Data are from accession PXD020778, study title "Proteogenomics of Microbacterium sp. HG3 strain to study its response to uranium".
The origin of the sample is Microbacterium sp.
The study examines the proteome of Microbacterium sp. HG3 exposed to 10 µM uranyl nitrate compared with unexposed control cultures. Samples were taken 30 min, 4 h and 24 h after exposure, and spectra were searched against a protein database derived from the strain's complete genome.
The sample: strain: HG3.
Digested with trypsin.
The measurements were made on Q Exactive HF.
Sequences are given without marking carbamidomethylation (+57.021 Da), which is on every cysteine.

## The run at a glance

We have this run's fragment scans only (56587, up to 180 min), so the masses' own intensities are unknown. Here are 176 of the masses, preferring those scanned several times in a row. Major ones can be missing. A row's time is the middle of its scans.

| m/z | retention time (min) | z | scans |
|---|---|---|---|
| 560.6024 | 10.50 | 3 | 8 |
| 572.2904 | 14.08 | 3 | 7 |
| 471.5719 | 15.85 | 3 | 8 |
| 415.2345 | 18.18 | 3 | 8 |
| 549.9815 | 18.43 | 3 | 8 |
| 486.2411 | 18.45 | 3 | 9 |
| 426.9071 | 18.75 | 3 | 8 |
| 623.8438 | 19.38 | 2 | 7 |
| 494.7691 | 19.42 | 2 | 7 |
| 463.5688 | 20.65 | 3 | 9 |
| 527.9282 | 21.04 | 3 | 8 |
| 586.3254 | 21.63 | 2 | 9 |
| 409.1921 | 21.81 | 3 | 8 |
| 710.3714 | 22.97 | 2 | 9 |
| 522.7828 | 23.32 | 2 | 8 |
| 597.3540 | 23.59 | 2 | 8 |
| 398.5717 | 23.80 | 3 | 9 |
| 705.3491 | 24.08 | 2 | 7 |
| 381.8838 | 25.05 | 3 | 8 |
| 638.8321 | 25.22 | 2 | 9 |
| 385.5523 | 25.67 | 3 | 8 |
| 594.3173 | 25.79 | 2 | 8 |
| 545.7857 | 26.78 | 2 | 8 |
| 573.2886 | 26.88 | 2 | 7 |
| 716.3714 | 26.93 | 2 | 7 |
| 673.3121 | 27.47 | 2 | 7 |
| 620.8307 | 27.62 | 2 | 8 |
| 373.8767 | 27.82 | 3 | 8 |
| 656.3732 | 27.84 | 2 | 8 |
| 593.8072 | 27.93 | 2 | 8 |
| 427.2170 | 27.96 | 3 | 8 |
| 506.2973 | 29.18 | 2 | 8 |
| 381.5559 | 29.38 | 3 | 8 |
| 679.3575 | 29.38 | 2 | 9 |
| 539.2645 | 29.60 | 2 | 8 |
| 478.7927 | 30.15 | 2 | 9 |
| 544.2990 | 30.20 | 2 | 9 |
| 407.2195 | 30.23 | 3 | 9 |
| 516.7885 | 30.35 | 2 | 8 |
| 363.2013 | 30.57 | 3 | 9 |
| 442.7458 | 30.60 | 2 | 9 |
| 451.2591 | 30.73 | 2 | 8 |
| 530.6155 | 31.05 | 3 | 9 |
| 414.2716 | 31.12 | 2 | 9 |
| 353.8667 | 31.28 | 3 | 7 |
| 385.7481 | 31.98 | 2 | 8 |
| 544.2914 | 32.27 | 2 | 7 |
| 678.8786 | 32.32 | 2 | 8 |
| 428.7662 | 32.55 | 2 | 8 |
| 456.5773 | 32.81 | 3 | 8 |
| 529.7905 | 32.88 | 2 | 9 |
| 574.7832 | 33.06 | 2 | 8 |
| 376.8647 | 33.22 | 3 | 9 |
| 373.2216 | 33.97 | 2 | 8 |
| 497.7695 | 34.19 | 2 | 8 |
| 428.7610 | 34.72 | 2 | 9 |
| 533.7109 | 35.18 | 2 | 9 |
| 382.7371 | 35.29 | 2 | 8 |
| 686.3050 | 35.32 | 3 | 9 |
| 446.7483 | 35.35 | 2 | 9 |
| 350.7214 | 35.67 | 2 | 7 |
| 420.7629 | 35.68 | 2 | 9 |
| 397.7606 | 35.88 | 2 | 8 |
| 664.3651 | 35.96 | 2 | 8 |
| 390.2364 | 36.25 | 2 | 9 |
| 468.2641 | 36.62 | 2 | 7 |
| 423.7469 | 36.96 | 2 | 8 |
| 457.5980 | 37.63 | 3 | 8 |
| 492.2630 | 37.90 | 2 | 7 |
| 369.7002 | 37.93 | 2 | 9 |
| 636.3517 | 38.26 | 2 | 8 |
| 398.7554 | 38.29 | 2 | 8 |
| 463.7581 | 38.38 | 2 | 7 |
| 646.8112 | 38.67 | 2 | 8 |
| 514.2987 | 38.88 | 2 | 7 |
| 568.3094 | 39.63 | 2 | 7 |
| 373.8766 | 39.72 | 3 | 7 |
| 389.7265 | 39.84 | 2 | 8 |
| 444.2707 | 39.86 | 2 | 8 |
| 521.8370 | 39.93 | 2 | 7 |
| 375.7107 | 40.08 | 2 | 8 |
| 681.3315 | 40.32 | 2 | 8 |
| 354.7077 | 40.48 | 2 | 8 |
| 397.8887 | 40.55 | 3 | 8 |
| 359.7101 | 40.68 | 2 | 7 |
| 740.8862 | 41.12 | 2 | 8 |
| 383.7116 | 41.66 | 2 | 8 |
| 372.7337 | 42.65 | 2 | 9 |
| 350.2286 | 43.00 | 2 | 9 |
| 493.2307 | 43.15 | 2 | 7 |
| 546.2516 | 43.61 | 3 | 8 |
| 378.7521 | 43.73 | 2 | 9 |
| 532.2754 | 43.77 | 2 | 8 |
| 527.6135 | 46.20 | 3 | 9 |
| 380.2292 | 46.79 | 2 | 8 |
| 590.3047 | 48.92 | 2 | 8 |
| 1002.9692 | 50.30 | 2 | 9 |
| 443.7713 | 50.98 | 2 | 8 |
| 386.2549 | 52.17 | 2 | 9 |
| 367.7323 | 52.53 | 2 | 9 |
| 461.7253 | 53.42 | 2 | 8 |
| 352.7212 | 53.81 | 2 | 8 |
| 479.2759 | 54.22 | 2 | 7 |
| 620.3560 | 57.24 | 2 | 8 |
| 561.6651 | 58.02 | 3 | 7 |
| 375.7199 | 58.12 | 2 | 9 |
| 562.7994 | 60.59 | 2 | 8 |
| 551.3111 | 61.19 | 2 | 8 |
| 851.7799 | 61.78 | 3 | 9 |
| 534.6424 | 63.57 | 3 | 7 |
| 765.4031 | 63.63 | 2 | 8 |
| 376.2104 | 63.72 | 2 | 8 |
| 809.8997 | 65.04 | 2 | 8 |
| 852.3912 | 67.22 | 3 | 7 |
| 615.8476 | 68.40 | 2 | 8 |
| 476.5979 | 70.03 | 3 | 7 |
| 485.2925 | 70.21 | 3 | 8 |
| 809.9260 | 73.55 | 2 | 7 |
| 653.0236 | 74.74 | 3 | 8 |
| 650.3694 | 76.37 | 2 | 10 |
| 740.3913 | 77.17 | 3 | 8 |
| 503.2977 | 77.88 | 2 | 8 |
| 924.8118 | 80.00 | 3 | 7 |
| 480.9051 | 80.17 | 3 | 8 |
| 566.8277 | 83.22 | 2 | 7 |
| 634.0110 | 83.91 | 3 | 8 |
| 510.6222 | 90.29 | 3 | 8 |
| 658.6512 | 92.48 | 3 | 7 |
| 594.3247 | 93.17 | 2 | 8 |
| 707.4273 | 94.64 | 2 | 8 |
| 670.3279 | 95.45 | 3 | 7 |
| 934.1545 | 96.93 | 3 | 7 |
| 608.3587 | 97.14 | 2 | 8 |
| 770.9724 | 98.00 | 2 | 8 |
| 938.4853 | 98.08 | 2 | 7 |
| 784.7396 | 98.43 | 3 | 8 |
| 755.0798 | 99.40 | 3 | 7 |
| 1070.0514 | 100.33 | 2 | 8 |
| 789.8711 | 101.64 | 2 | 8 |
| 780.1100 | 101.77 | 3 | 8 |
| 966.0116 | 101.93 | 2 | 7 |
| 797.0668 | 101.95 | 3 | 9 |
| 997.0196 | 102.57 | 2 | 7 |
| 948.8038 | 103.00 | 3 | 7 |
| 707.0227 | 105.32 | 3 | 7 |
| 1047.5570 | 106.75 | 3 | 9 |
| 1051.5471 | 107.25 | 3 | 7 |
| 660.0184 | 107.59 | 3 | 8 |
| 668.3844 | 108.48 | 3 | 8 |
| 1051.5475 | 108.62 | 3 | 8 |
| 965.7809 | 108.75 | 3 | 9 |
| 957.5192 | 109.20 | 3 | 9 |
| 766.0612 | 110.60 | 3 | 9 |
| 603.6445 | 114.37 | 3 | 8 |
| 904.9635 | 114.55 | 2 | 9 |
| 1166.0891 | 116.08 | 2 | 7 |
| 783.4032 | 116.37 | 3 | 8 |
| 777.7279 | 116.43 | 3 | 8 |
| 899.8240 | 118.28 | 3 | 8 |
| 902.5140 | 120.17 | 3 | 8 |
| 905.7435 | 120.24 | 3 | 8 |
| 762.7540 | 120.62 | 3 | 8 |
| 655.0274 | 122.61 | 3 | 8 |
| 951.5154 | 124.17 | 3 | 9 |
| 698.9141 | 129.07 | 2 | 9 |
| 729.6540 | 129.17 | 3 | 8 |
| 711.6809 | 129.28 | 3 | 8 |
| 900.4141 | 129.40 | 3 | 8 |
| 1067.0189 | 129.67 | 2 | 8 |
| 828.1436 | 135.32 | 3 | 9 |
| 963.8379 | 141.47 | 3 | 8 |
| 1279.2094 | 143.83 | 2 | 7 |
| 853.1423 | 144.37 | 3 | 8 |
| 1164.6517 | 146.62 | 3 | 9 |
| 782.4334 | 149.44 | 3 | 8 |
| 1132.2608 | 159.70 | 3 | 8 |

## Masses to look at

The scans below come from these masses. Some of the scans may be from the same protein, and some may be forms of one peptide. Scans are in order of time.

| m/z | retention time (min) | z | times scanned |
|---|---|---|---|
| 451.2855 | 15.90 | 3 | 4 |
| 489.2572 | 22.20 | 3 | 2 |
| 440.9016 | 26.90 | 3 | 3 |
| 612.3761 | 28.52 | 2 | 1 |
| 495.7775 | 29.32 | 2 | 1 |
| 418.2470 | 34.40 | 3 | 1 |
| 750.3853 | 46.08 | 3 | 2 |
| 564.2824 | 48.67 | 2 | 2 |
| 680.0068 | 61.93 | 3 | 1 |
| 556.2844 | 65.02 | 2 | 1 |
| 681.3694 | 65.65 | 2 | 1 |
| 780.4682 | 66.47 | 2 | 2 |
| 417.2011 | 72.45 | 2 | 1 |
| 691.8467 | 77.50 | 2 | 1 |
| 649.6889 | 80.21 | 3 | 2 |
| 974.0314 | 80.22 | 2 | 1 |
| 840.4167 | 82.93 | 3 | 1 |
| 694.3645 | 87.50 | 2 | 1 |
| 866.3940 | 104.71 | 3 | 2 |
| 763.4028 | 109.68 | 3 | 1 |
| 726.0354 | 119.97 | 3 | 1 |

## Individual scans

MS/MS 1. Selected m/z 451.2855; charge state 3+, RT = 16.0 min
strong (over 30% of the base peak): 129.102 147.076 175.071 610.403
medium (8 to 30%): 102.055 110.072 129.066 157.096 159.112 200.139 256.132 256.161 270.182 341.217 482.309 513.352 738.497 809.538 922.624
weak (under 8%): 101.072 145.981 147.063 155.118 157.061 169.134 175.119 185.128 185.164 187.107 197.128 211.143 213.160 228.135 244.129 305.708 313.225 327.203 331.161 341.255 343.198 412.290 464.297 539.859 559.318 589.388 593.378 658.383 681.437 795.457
Assigned peaks:
m/z 129.102: y1-H2O
m/z 610.403: y5
m/z 147.076: a2
m/z 175.071: b2
m/z 200.139: y3-NH3²⁺
m/z 270.182: internal GVI
m/z 809.538: y7
m/z 159.112: internal SV-CO
m/z 738.497: y6
m/z 341.217: internal GVIA
m/z 513.352: y4
m/z 256.132: b3-H2O
m/z 157.096: internal VG
m/z 922.624: y8
m/z 313.225: internal IAK
m/z 157.061: b2-H2O
m/z 187.107: internal SV
m/z 244.129: internal SVG
m/z 539.859: y10²⁺
m/z 331.161: b4
m/z 593.378: y5-NH3
m/z 305.708: y5²⁺
m/z 464.297: internal PPIR
m/z 185.164: internal VI-CO
m/z 211.143: internal PI
m/z 185.128: internal IA
m/z 343.198: internal SVGV
m/z 412.290: internal VIAK
m/z 589.388: y11²⁺
m/z 213.160: internal VI
Suggested sequence: SSVGVIAKPPIRK, very strong

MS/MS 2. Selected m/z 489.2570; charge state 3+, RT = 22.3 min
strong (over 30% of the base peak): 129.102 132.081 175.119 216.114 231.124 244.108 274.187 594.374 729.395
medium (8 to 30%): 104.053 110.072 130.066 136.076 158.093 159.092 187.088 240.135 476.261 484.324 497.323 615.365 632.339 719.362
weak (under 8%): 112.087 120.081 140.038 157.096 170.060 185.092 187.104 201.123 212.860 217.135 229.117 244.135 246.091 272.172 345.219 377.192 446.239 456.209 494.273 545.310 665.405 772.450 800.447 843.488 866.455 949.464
Assigned peaks:
m/z 274.187: y2
m/z 729.395: y7
m/z 244.108: b2
m/z 216.114: a2
m/z 129.102: internal VG-CO
m/z 175.119: y1
m/z 110.072: H immonium
m/z 632.339: y6
m/z 719.362: b6-H2O
m/z 159.092: W immonium
m/z 158.093: y1-NH3
m/z 545.310: y5
m/z 185.092: internal PS
m/z 456.209: internal PSVGD
m/z 866.455: y8
m/z 157.096: internal VG
m/z 494.273: internal VEKH
m/z 446.239: y4
m/z 112.087: R-NH3 immonium
Suggested sequence: GWVEKHPSVGDVR, very strong
Apparently also in the isolation window: RTLLMNAAPPKPR, charge 3, m/z 488.95; its peaks: y2 272.172, b4 484.324, y4 497.323, y5 594.374, b5 615.365, b7 800.447

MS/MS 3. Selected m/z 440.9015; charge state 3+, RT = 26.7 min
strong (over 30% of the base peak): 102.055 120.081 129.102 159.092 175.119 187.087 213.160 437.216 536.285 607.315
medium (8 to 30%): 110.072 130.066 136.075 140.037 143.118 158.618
Assigned peaks:
m/z 175.119: y1
m/z 120.081: F immonium
m/z 607.315: y5
m/z 437.216: y3
m/z 536.285: y4
m/z 102.055: E immonium
Suggested sequence: AKAAGVSEAVFDR, strong

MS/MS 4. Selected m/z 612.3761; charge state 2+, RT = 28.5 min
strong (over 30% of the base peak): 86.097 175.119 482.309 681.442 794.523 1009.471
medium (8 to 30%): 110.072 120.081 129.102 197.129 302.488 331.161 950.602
Relative to scan 1, the neutral mass is about 128.10 Da lighter. The peaks in common include scan 1's b4. Moved by the same mass: scan 1's y5 to 482.309 (y4 here), y7 to 681.442 (y6 here), y8 to 794.523 (y7 here).
Assigned peaks:
m/z 86.097: L/I immonium
m/z 794.523: y7
m/z 482.309: y4
m/z 681.442: y6
m/z 175.119: y1
m/z 331.161: b4
m/z 950.602: y9
Suggested sequence: SSVGVIAKPPIR, very strong

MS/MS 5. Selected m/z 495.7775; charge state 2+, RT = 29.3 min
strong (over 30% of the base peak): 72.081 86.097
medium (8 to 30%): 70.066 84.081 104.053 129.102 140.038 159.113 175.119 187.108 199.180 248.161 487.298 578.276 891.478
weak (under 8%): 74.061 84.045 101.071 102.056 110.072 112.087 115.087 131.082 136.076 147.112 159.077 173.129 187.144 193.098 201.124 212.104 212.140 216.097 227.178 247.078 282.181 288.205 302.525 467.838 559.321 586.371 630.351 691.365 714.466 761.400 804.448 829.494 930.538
Assigned peaks:
m/z 86.097: L/I immonium
m/z 72.081: V immonium
m/z 159.113: a2
m/z 187.108: b2
m/z 129.102: y1-H2O
m/z 84.081: K-NH3 immonium
m/z 578.276: y5
m/z 891.478: y8
m/z 248.161: y2
m/z 282.181: b3-H2O
m/z 691.365: y6
m/z 804.448: y7
m/z 173.129: internal SL-CO
m/z 216.097: internal NT
m/z 74.061: T immonium
m/z 147.112: y1
m/z 201.124: internal SL
Suggested sequence: VSLINTDTK, very strong
Apparently also in the isolation window: LLTNNTDKVAQLR, charge 3, m/z 495.95; its peaks: y1 175.119, b2 227.178, y2 288.205, y4 487.298, y5 586.371, y6 714.466, y7 829.494, y8 930.538

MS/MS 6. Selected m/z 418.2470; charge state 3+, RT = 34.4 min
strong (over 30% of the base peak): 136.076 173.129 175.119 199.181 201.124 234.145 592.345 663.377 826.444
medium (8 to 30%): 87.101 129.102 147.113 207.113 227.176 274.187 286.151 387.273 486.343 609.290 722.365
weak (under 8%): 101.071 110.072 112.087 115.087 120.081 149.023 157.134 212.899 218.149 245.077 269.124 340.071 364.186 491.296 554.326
Assigned peaks:
m/z 199.181: a2
m/z 136.076: Y immonium
m/z 173.129: internal LS-CO
m/z 175.119: y1
m/z 826.444: y7
m/z 663.377: y6
m/z 201.124: internal LS
m/z 592.345: y5
m/z 227.176: b2
m/z 491.296: y4
m/z 364.186: internal SLY
m/z 112.087: R-NH3 immonium
Suggested sequence: LLSLYATSTKR, very strong

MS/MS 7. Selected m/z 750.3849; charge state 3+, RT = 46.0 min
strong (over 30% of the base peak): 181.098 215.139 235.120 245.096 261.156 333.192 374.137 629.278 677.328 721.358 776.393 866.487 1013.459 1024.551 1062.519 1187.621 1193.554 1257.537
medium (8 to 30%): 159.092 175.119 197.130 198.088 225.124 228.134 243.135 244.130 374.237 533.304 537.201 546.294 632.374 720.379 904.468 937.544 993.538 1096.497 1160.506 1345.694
Assigned peaks:
m/z 866.487: y7
m/z 677.328: b7
m/z 1187.621: y10
m/z 1024.551: y9
m/z 776.393: b8
m/z 1062.519: b11
m/z 333.192: y2
m/z 1345.694: y12
m/z 159.092: W immonium
m/z 546.294: b6
m/z 937.544: y8
m/z 904.468: b9
m/z 632.374: y5
m/z 533.304: y4
m/z 720.379: internal PHVTVW
Suggested sequence: KATSSAMVQSAYSAPHVTVWK, very strong

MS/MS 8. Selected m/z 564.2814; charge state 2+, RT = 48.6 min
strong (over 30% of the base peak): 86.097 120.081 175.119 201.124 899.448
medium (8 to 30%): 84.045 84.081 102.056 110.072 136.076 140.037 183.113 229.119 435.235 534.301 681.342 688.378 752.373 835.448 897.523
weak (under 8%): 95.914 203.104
Assigned peaks:
m/z 120.081: F immonium
m/z 201.124: a2
m/z 175.119: y1
m/z 899.448: y7
m/z 435.235: y3
m/z 688.378: y6-CH4SO
m/z 136.076: Y immonium
m/z 835.448: y7-CH4SO
m/z 102.056: a1
m/z 681.342: y5
m/z 534.301: y4
m/z 752.373: y6
m/z 229.119: b2
m/z 84.045: E-H2O immonium
Suggested sequence: EVFAM[Oxidation]VPYR, very strong

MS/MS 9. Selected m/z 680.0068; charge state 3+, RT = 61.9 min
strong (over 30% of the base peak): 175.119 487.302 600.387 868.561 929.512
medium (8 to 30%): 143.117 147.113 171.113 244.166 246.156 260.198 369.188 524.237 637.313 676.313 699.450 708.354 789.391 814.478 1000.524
Assigned peaks:
m/z 600.387: y5
m/z 487.302: y4
m/z 175.119: y1
m/z 929.512: y8
m/z 708.354: b7
m/z 637.313: b6
m/z 814.478: y7
m/z 699.450: y6
m/z 1000.524: y9
m/z 524.237: b5
m/z 246.156: y2
Suggested sequence: PSMHAIAAGDSADDVIQLAR, very strong

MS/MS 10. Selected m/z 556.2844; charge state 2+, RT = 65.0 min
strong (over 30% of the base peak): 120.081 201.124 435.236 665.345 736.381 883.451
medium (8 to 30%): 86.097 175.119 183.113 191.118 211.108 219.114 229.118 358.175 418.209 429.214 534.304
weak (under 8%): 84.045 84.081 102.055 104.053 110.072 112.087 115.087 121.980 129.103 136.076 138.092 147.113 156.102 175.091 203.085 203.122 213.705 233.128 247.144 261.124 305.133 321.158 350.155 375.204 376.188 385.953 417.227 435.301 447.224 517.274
Relative to scan 8, the neutral mass is about 15.99 Da lighter. Recurring here: that scan's b2, y1, y3 and y4. Moved by the same mass: that scan's y5 to 665.345, y6 to 736.381, y7 to 883.451.
Assigned peaks:
m/z 120.081: F immonium
m/z 201.124: a2
m/z 435.236: y3
m/z 883.451: y7
m/z 665.345: y5
m/z 736.381: y6
m/z 534.304: y4
m/z 229.118: b2
m/z 175.119: y1
m/z 358.175: b3-H2O
m/z 429.214: b4-H2O
m/z 219.114: internal FA
m/z 418.209: y3-NH3
m/z 191.118: internal FA-CO
m/z 211.108: b2-H2O
m/z 102.055: a1
m/z 104.053: M immonium
m/z 350.155: internal FAM
m/z 136.076: Y immonium
m/z 517.274: y4-NH3
m/z 84.045: E-H2O immonium
m/z 376.188: b3
m/z 233.128: internal PY-CO
m/z 247.144: internal VF
m/z 175.091: internal AM-CO
m/z 417.227: y3-H2O
m/z 321.158: y2-NH3
m/z 447.224: b4
m/z 261.124: internal PY
m/z 203.085: internal AM
m/z 112.087: R-NH3 immonium
Suggested sequence: EVFAMVPYR, very strong

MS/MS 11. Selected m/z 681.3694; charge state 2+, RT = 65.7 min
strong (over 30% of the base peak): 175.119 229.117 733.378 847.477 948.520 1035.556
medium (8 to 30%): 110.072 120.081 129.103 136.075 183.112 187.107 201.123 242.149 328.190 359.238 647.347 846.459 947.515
Assigned peaks:
m/z 229.117: b2
m/z 733.378: y7
m/z 175.119: y1
m/z 201.123: a2
m/z 846.459: y8
m/z 947.515: y9
m/z 359.238: y3
m/z 328.190: b3
m/z 187.107: internal VS
Suggested sequence: IDVSTLSATDLAR, very strong

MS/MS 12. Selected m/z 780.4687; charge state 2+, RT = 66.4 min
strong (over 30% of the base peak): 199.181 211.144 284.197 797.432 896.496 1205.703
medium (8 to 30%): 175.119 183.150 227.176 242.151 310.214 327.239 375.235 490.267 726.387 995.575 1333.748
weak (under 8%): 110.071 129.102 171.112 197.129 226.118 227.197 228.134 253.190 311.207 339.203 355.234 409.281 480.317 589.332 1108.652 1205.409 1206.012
Assigned peaks:
m/z 1205.703: y11
m/z 284.197: b3
m/z 896.496: y8
m/z 797.432: y7
m/z 199.181: a2
m/z 211.144: internal PL
m/z 227.176: b2
m/z 726.387: y6
m/z 1333.748: y13
m/z 327.239: a4
m/z 183.150: internal PL-CO
m/z 375.235: y3
m/z 490.267: y4
m/z 310.214: internal PLV
m/z 175.119: y1
m/z 242.151: internal LGA
m/z 1108.652: y10
m/z 355.234: b4
m/z 339.203: internal LGAP
m/z 589.332: y5
m/z 409.281: internal PLVV
m/z 110.071: H immonium
m/z 171.112: internal LG
m/z 226.118: internal GAP
m/z 480.317: internal PLVVA
Suggested sequence: LLGAPLVVAHVDVTR, very strong

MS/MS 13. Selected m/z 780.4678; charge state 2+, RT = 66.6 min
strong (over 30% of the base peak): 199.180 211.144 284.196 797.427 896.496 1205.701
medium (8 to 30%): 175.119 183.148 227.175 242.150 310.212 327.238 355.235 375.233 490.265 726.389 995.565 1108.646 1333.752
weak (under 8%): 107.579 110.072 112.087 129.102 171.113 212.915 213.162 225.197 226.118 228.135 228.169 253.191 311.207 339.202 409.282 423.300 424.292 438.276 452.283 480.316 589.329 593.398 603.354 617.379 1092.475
Same precursor as scan 12 and at about the same time. Shared peaks include scan 12's y4, y5, y6, y7, y8, y10, y11 and y13.
Assigned peaks:
m/z 1205.701: y11
m/z 284.196: b3
m/z 896.496: y8
m/z 199.180: a2
m/z 797.427: y7
m/z 211.144: internal PL
m/z 227.175: b2
m/z 726.389: y6
m/z 1333.752: y13
m/z 310.212: internal PLV
m/z 995.565: y9
m/z 375.233: y3
m/z 327.238: a4
m/z 1108.646: y10
m/z 183.148: internal PL-CO
m/z 242.150: internal LGA
m/z 355.235: b4
m/z 175.119: y1
m/z 490.265: y4
m/z 603.354: y11²⁺
m/z 589.329: y5
m/z 409.282: internal PLVV
m/z 339.202: internal LGAP
m/z 424.292: a5
m/z 213.162: internal LV
m/z 110.072: H immonium
m/z 171.113: internal LG
m/z 452.283: b5
m/z 226.118: internal GAP
m/z 480.316: internal PLVVA
m/z 617.379: internal PLVVAH
m/z 112.087: R-NH3 immonium
Suggested sequence: LLGAPLVVAHVDVTR, very strong

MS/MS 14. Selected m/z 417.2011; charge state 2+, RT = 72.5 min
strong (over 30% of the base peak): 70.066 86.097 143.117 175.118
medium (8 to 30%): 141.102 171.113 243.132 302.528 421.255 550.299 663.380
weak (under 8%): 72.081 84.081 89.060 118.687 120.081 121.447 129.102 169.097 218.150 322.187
Assigned peaks: no ion series assigned
Suggested sequence: no confident match

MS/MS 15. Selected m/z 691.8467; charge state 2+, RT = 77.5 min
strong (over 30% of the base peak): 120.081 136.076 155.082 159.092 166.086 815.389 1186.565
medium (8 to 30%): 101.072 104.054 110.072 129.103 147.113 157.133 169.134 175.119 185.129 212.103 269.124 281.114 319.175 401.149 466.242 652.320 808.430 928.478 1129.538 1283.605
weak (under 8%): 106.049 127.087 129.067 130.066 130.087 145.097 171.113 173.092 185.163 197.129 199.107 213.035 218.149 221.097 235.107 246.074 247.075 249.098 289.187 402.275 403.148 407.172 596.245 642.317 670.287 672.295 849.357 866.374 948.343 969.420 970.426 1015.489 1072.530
Assigned peaks:
m/z 120.081: F immonium
m/z 1186.565: y11
m/z 136.076: Y immonium
m/z 155.082: internal PG
m/z 159.092: W immonium
m/z 815.389: y6
m/z 175.119: y1
m/z 169.134: a2
m/z 466.242: y4
m/z 1129.538: y10
m/z 652.320: y5
m/z 269.124: internal PGGG
m/z 928.478: y7
m/z 1283.605: y12
m/z 319.175: y3
m/z 212.103: internal PGG
m/z 197.129: b2
m/z 1015.489: y8
m/z 235.107: internal FS
m/z 1072.530: y9
m/z 642.317: y12²⁺
m/z 127.087: internal PG-CO
Suggested sequence: VPGGGSLYWFSGR, very strong

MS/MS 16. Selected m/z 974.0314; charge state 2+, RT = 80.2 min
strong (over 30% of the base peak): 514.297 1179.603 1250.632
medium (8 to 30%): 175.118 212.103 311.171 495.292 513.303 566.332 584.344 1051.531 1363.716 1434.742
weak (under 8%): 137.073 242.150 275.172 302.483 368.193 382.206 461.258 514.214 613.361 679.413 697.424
Assigned peaks:
m/z 514.297: y6
m/z 1179.603: y13
m/z 1250.632: y14
m/z 495.292: b6-H2O
m/z 1434.742: y16
m/z 1363.716: y15
m/z 1051.531: y11
m/z 566.332: b7-H2O
m/z 584.344: b7
m/z 212.103: b3-H2O
m/z 513.303: b6
m/z 382.206: b5-H2O
m/z 697.424: b8
m/z 613.361: y7
m/z 275.172: y3
m/z 368.193: internal PAAGA
m/z 679.413: b8-H2O
m/z 242.150: internal ALG
Suggested sequence: ASALGLALAGASYTSVPAAGAK, strong

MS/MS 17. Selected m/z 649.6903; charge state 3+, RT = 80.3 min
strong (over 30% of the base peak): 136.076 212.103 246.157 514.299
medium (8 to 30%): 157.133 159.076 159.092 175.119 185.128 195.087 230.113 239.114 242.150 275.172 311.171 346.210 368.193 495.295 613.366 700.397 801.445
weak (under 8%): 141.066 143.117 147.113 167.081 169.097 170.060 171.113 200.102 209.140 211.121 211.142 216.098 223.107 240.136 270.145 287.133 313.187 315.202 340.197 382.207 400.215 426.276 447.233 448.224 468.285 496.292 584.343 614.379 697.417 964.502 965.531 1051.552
The same neutral mass as scan 16, in a different charge state and at about the same time. Shared peaks include scan 16's b7, b8, y3, y6, y7 and y11.
Assigned peaks:
m/z 514.299: y6
m/z 136.076: Y immonium
m/z 212.103: b3-H2O
m/z 801.445: y9
m/z 700.397: y8
m/z 242.150: internal ALG
m/z 230.113: b3
m/z 185.128: internal AL
m/z 613.366: y7
m/z 157.133: internal AL-CO
m/z 368.193: internal PAAGA
m/z 346.210: y4
m/z 159.076: b2
m/z 275.172: y3
m/z 495.295: b6-H2O
m/z 141.066: b2-H2O
m/z 313.187: internal ALAG
m/z 964.502: y10
m/z 171.113: internal LG
m/z 147.113: y1
m/z 169.097: internal PA
m/z 382.207: b5-H2O
m/z 584.343: b7
m/z 216.098: internal GAS
m/z 965.531: b12-H2O
m/z 200.102: internal AGA
m/z 240.136: internal PAA
m/z 400.215: b5
m/z 143.117: internal LG-CO
m/z 697.417: b8
m/z 1051.552: y11
m/z 287.133: internal AGAS
Suggested sequence: ASALGLALAGASYTSVPAAGAK, very strong

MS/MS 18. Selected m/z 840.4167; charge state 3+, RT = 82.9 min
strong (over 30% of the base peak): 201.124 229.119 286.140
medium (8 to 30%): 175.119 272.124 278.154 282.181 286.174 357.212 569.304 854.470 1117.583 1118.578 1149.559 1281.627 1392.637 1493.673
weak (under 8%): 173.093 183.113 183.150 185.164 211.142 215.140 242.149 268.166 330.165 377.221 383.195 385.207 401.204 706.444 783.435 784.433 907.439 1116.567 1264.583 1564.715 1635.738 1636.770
Assigned peaks:
m/z 201.124: a2
m/z 286.140: b3
m/z 229.119: b2
m/z 278.154: y2
m/z 1149.559: y10
m/z 1392.637: y13
m/z 357.212: a4
m/z 1493.673: y14
m/z 272.124: internal GVD
m/z 286.174: internal LTA
m/z 1635.738: y16
m/z 1564.715: y15
m/z 268.166: internal LTA-H2O
m/z 385.207: b4
m/z 377.221: y3
m/z 1264.583: y11
m/z 401.204: internal DLTA
m/z 173.093: internal TA
m/z 330.165: internal DLT
m/z 242.149: internal AVA
m/z 215.140: internal LT
Suggested sequence: DLGVDLTAVAATGADGEVTRDDVMK, strong

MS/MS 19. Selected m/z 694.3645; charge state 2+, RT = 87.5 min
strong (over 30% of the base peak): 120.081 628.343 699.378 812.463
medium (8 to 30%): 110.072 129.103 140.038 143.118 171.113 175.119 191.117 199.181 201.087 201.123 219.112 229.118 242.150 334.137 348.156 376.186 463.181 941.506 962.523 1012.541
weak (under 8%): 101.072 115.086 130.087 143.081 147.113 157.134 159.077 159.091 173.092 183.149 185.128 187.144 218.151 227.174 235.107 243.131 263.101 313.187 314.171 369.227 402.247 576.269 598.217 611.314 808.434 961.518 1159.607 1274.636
Assigned peaks:
m/z 120.081: F immonium
m/z 628.343: y5
m/z 699.378: y6
m/z 812.463: y7
m/z 229.118: b2
m/z 941.506: y8
m/z 175.119: y1
m/z 1012.541: y9
m/z 219.112: internal FA
m/z 201.123: a2
m/z 376.186: b3
m/z 201.087: internal AE
m/z 191.117: internal FA-CO
m/z 463.181: internal DFAE
m/z 348.156: internal FAE
m/z 334.137: internal DFA
m/z 1274.636: y11
m/z 157.134: internal LA-CO
m/z 173.092: internal AE-CO
m/z 402.247: y3
m/z 576.269: b5
m/z 314.171: internal AEL
m/z 185.128: internal LA
m/z 235.107: internal DF-CO
m/z 611.314: y5-NH3
m/z 263.101: internal DF
m/z 1159.607: y10
Suggested sequence: IDFAELAPELNR, very strong

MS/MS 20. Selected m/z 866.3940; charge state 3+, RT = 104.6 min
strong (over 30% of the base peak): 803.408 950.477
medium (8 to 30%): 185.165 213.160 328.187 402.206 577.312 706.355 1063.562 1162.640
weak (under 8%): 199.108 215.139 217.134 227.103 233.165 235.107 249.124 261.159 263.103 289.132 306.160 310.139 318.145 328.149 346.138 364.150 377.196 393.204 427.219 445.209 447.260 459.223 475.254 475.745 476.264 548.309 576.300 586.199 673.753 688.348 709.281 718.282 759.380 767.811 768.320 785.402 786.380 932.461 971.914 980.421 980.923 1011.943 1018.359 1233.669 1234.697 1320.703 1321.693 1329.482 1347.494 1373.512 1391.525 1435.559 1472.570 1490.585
Assigned peaks:
m/z 1373.512: b13-NH3
Suggested sequence: AGEEM[Oxidation]EAQLGQDN[Deamidated]TKDITSQAWR as its M+2 isotope, very weak or AGEEM[Oxidation]EAQLGQ[Deamidated]DNTKDITSQAWR as its M+2 isotope, very weak or AGEEM[Oxidation]EAQ[Deamidated]LGQDNTKDITSQAWR as its M+2 isotope, very weak or AGEEM[Oxidation]EAQLGQDNTKDITSQ[Deamidated]AWR as its M+2 isotope, very weak

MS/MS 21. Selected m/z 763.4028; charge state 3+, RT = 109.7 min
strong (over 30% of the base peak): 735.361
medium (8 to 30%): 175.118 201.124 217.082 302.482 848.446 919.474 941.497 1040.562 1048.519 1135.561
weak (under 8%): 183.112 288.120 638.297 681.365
Assigned peaks:
m/z 735.361: y6
m/z 1040.562: b10
m/z 201.124: internal IS
m/z 848.446: y7
m/z 175.118: y1
m/z 1135.561: y10
m/z 919.474: y8
m/z 941.497: b9
m/z 1048.519: y9
m/z 217.082: internal SE
m/z 638.297: y5
m/z 183.112: internal IS-H2O
m/z 288.120: internal SEA
Suggested sequence: KDGVIEIEGVISEALPNAMFR, strong

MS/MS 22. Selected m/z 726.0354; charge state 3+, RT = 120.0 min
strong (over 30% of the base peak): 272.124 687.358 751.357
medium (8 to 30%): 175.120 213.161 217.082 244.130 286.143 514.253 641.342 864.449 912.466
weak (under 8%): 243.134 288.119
Assigned peaks:
m/z 751.357: y6
m/z 687.358: y6-CH4SO
m/z 272.124: b3
m/z 244.130: a3
m/z 514.253: b5
m/z 864.449: y7
m/z 213.161: internal VI
m/z 912.466: b9
m/z 175.120: y1
m/z 217.082: internal SE
m/z 286.143: internal EGV
m/z 243.134: internal IE
m/z 288.119: internal SEA
Suggested sequence: DGVIEIEGVISEALPNAM[Oxidation]FR, strong

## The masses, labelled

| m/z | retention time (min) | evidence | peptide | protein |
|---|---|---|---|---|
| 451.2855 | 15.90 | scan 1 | SSVGVIAKPPIRK | Dihydrolipoamide acetyltransferase component of pyruvate dehydrogenase complex (A0A4Y4B106) |
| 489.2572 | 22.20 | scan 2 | GWVEKHPSVGDVR | - |
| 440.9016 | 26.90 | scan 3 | AKAAGVSEAVFDR | rplR |
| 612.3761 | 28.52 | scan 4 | SSVGVIAKPPIR | Dihydrolipoamide acetyltransferase component of pyruvate dehydrogenase complex (A0A4Y4B106) |
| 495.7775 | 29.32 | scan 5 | VSLINTDTK | - |
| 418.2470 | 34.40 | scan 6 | LLSLYATSTKR | - |
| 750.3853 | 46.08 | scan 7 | KATSSAMVQSAYSAPHVTVWK | Dihydrolipoamide acetyltransferase component of pyruvate dehydrogenase complex (A0A4Y4B106) |
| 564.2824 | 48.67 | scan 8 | EVFAM[Oxidation]VPYR | - |
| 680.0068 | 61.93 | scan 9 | PSMHAIAAGDSADDVIQLAR | - |
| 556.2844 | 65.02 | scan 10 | EVFAMVPYR | - |
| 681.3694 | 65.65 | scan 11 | IDVSTLSATDLAR | - |
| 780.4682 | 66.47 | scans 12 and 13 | LLGAPLVVAHVDVTR | - |
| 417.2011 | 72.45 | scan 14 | unknown | - |
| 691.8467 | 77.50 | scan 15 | VPGGGSLYWFSGR | - |
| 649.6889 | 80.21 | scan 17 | ASALGLALAGASYTSVPAAGAK | - |
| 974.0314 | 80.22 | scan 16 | ASALGLALAGASYTSVPAAGAK | - |
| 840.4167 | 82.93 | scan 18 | DLGVDLTAVAATGADGEVTRDDVMK | Dihydrolipoamide acetyltransferase component of pyruvate dehydrogenase complex (A0A4Y4B106) |
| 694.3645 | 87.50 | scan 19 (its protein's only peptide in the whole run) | IDFAELAPELNR | Ferritin-like domain-containing protein (A0ACD4B2P1) (rests on one peptide) |
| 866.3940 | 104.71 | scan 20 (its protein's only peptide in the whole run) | AGEEM[Oxidation]EAQLGQDN[Deamidated]TKDITSQAWR as its M+2 isotope (only a guess) | Helicase ATP-binding domain-containing protein (A0A4Y3QK32), if the peptide is right (rests on one peptide) |
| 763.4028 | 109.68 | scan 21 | KDGVIEIEGVISEALPNAMFR | infA |
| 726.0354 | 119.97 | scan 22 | DGVIEIEGVISEALPNAM[Oxidation]FR | infA |

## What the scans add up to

- Scans 1, 4, 7 and 18: 4 peptides of Dihydrolipoamide acetyltransferase component of pyruvate dehydrogenase complex (MLI01_03260, A0A4Y4B106, Microbacterium maritypicum). These scans cover residues 127-139, 143-167 and 228-248 of its 448 residues.
- Scans 21 and 22: 2 peptides of Translation initiation factor IF-1 (infA, A0ACD4B4R9, Microbacterium maritypicum). These scans cover residues 4-24 of its 73 residues.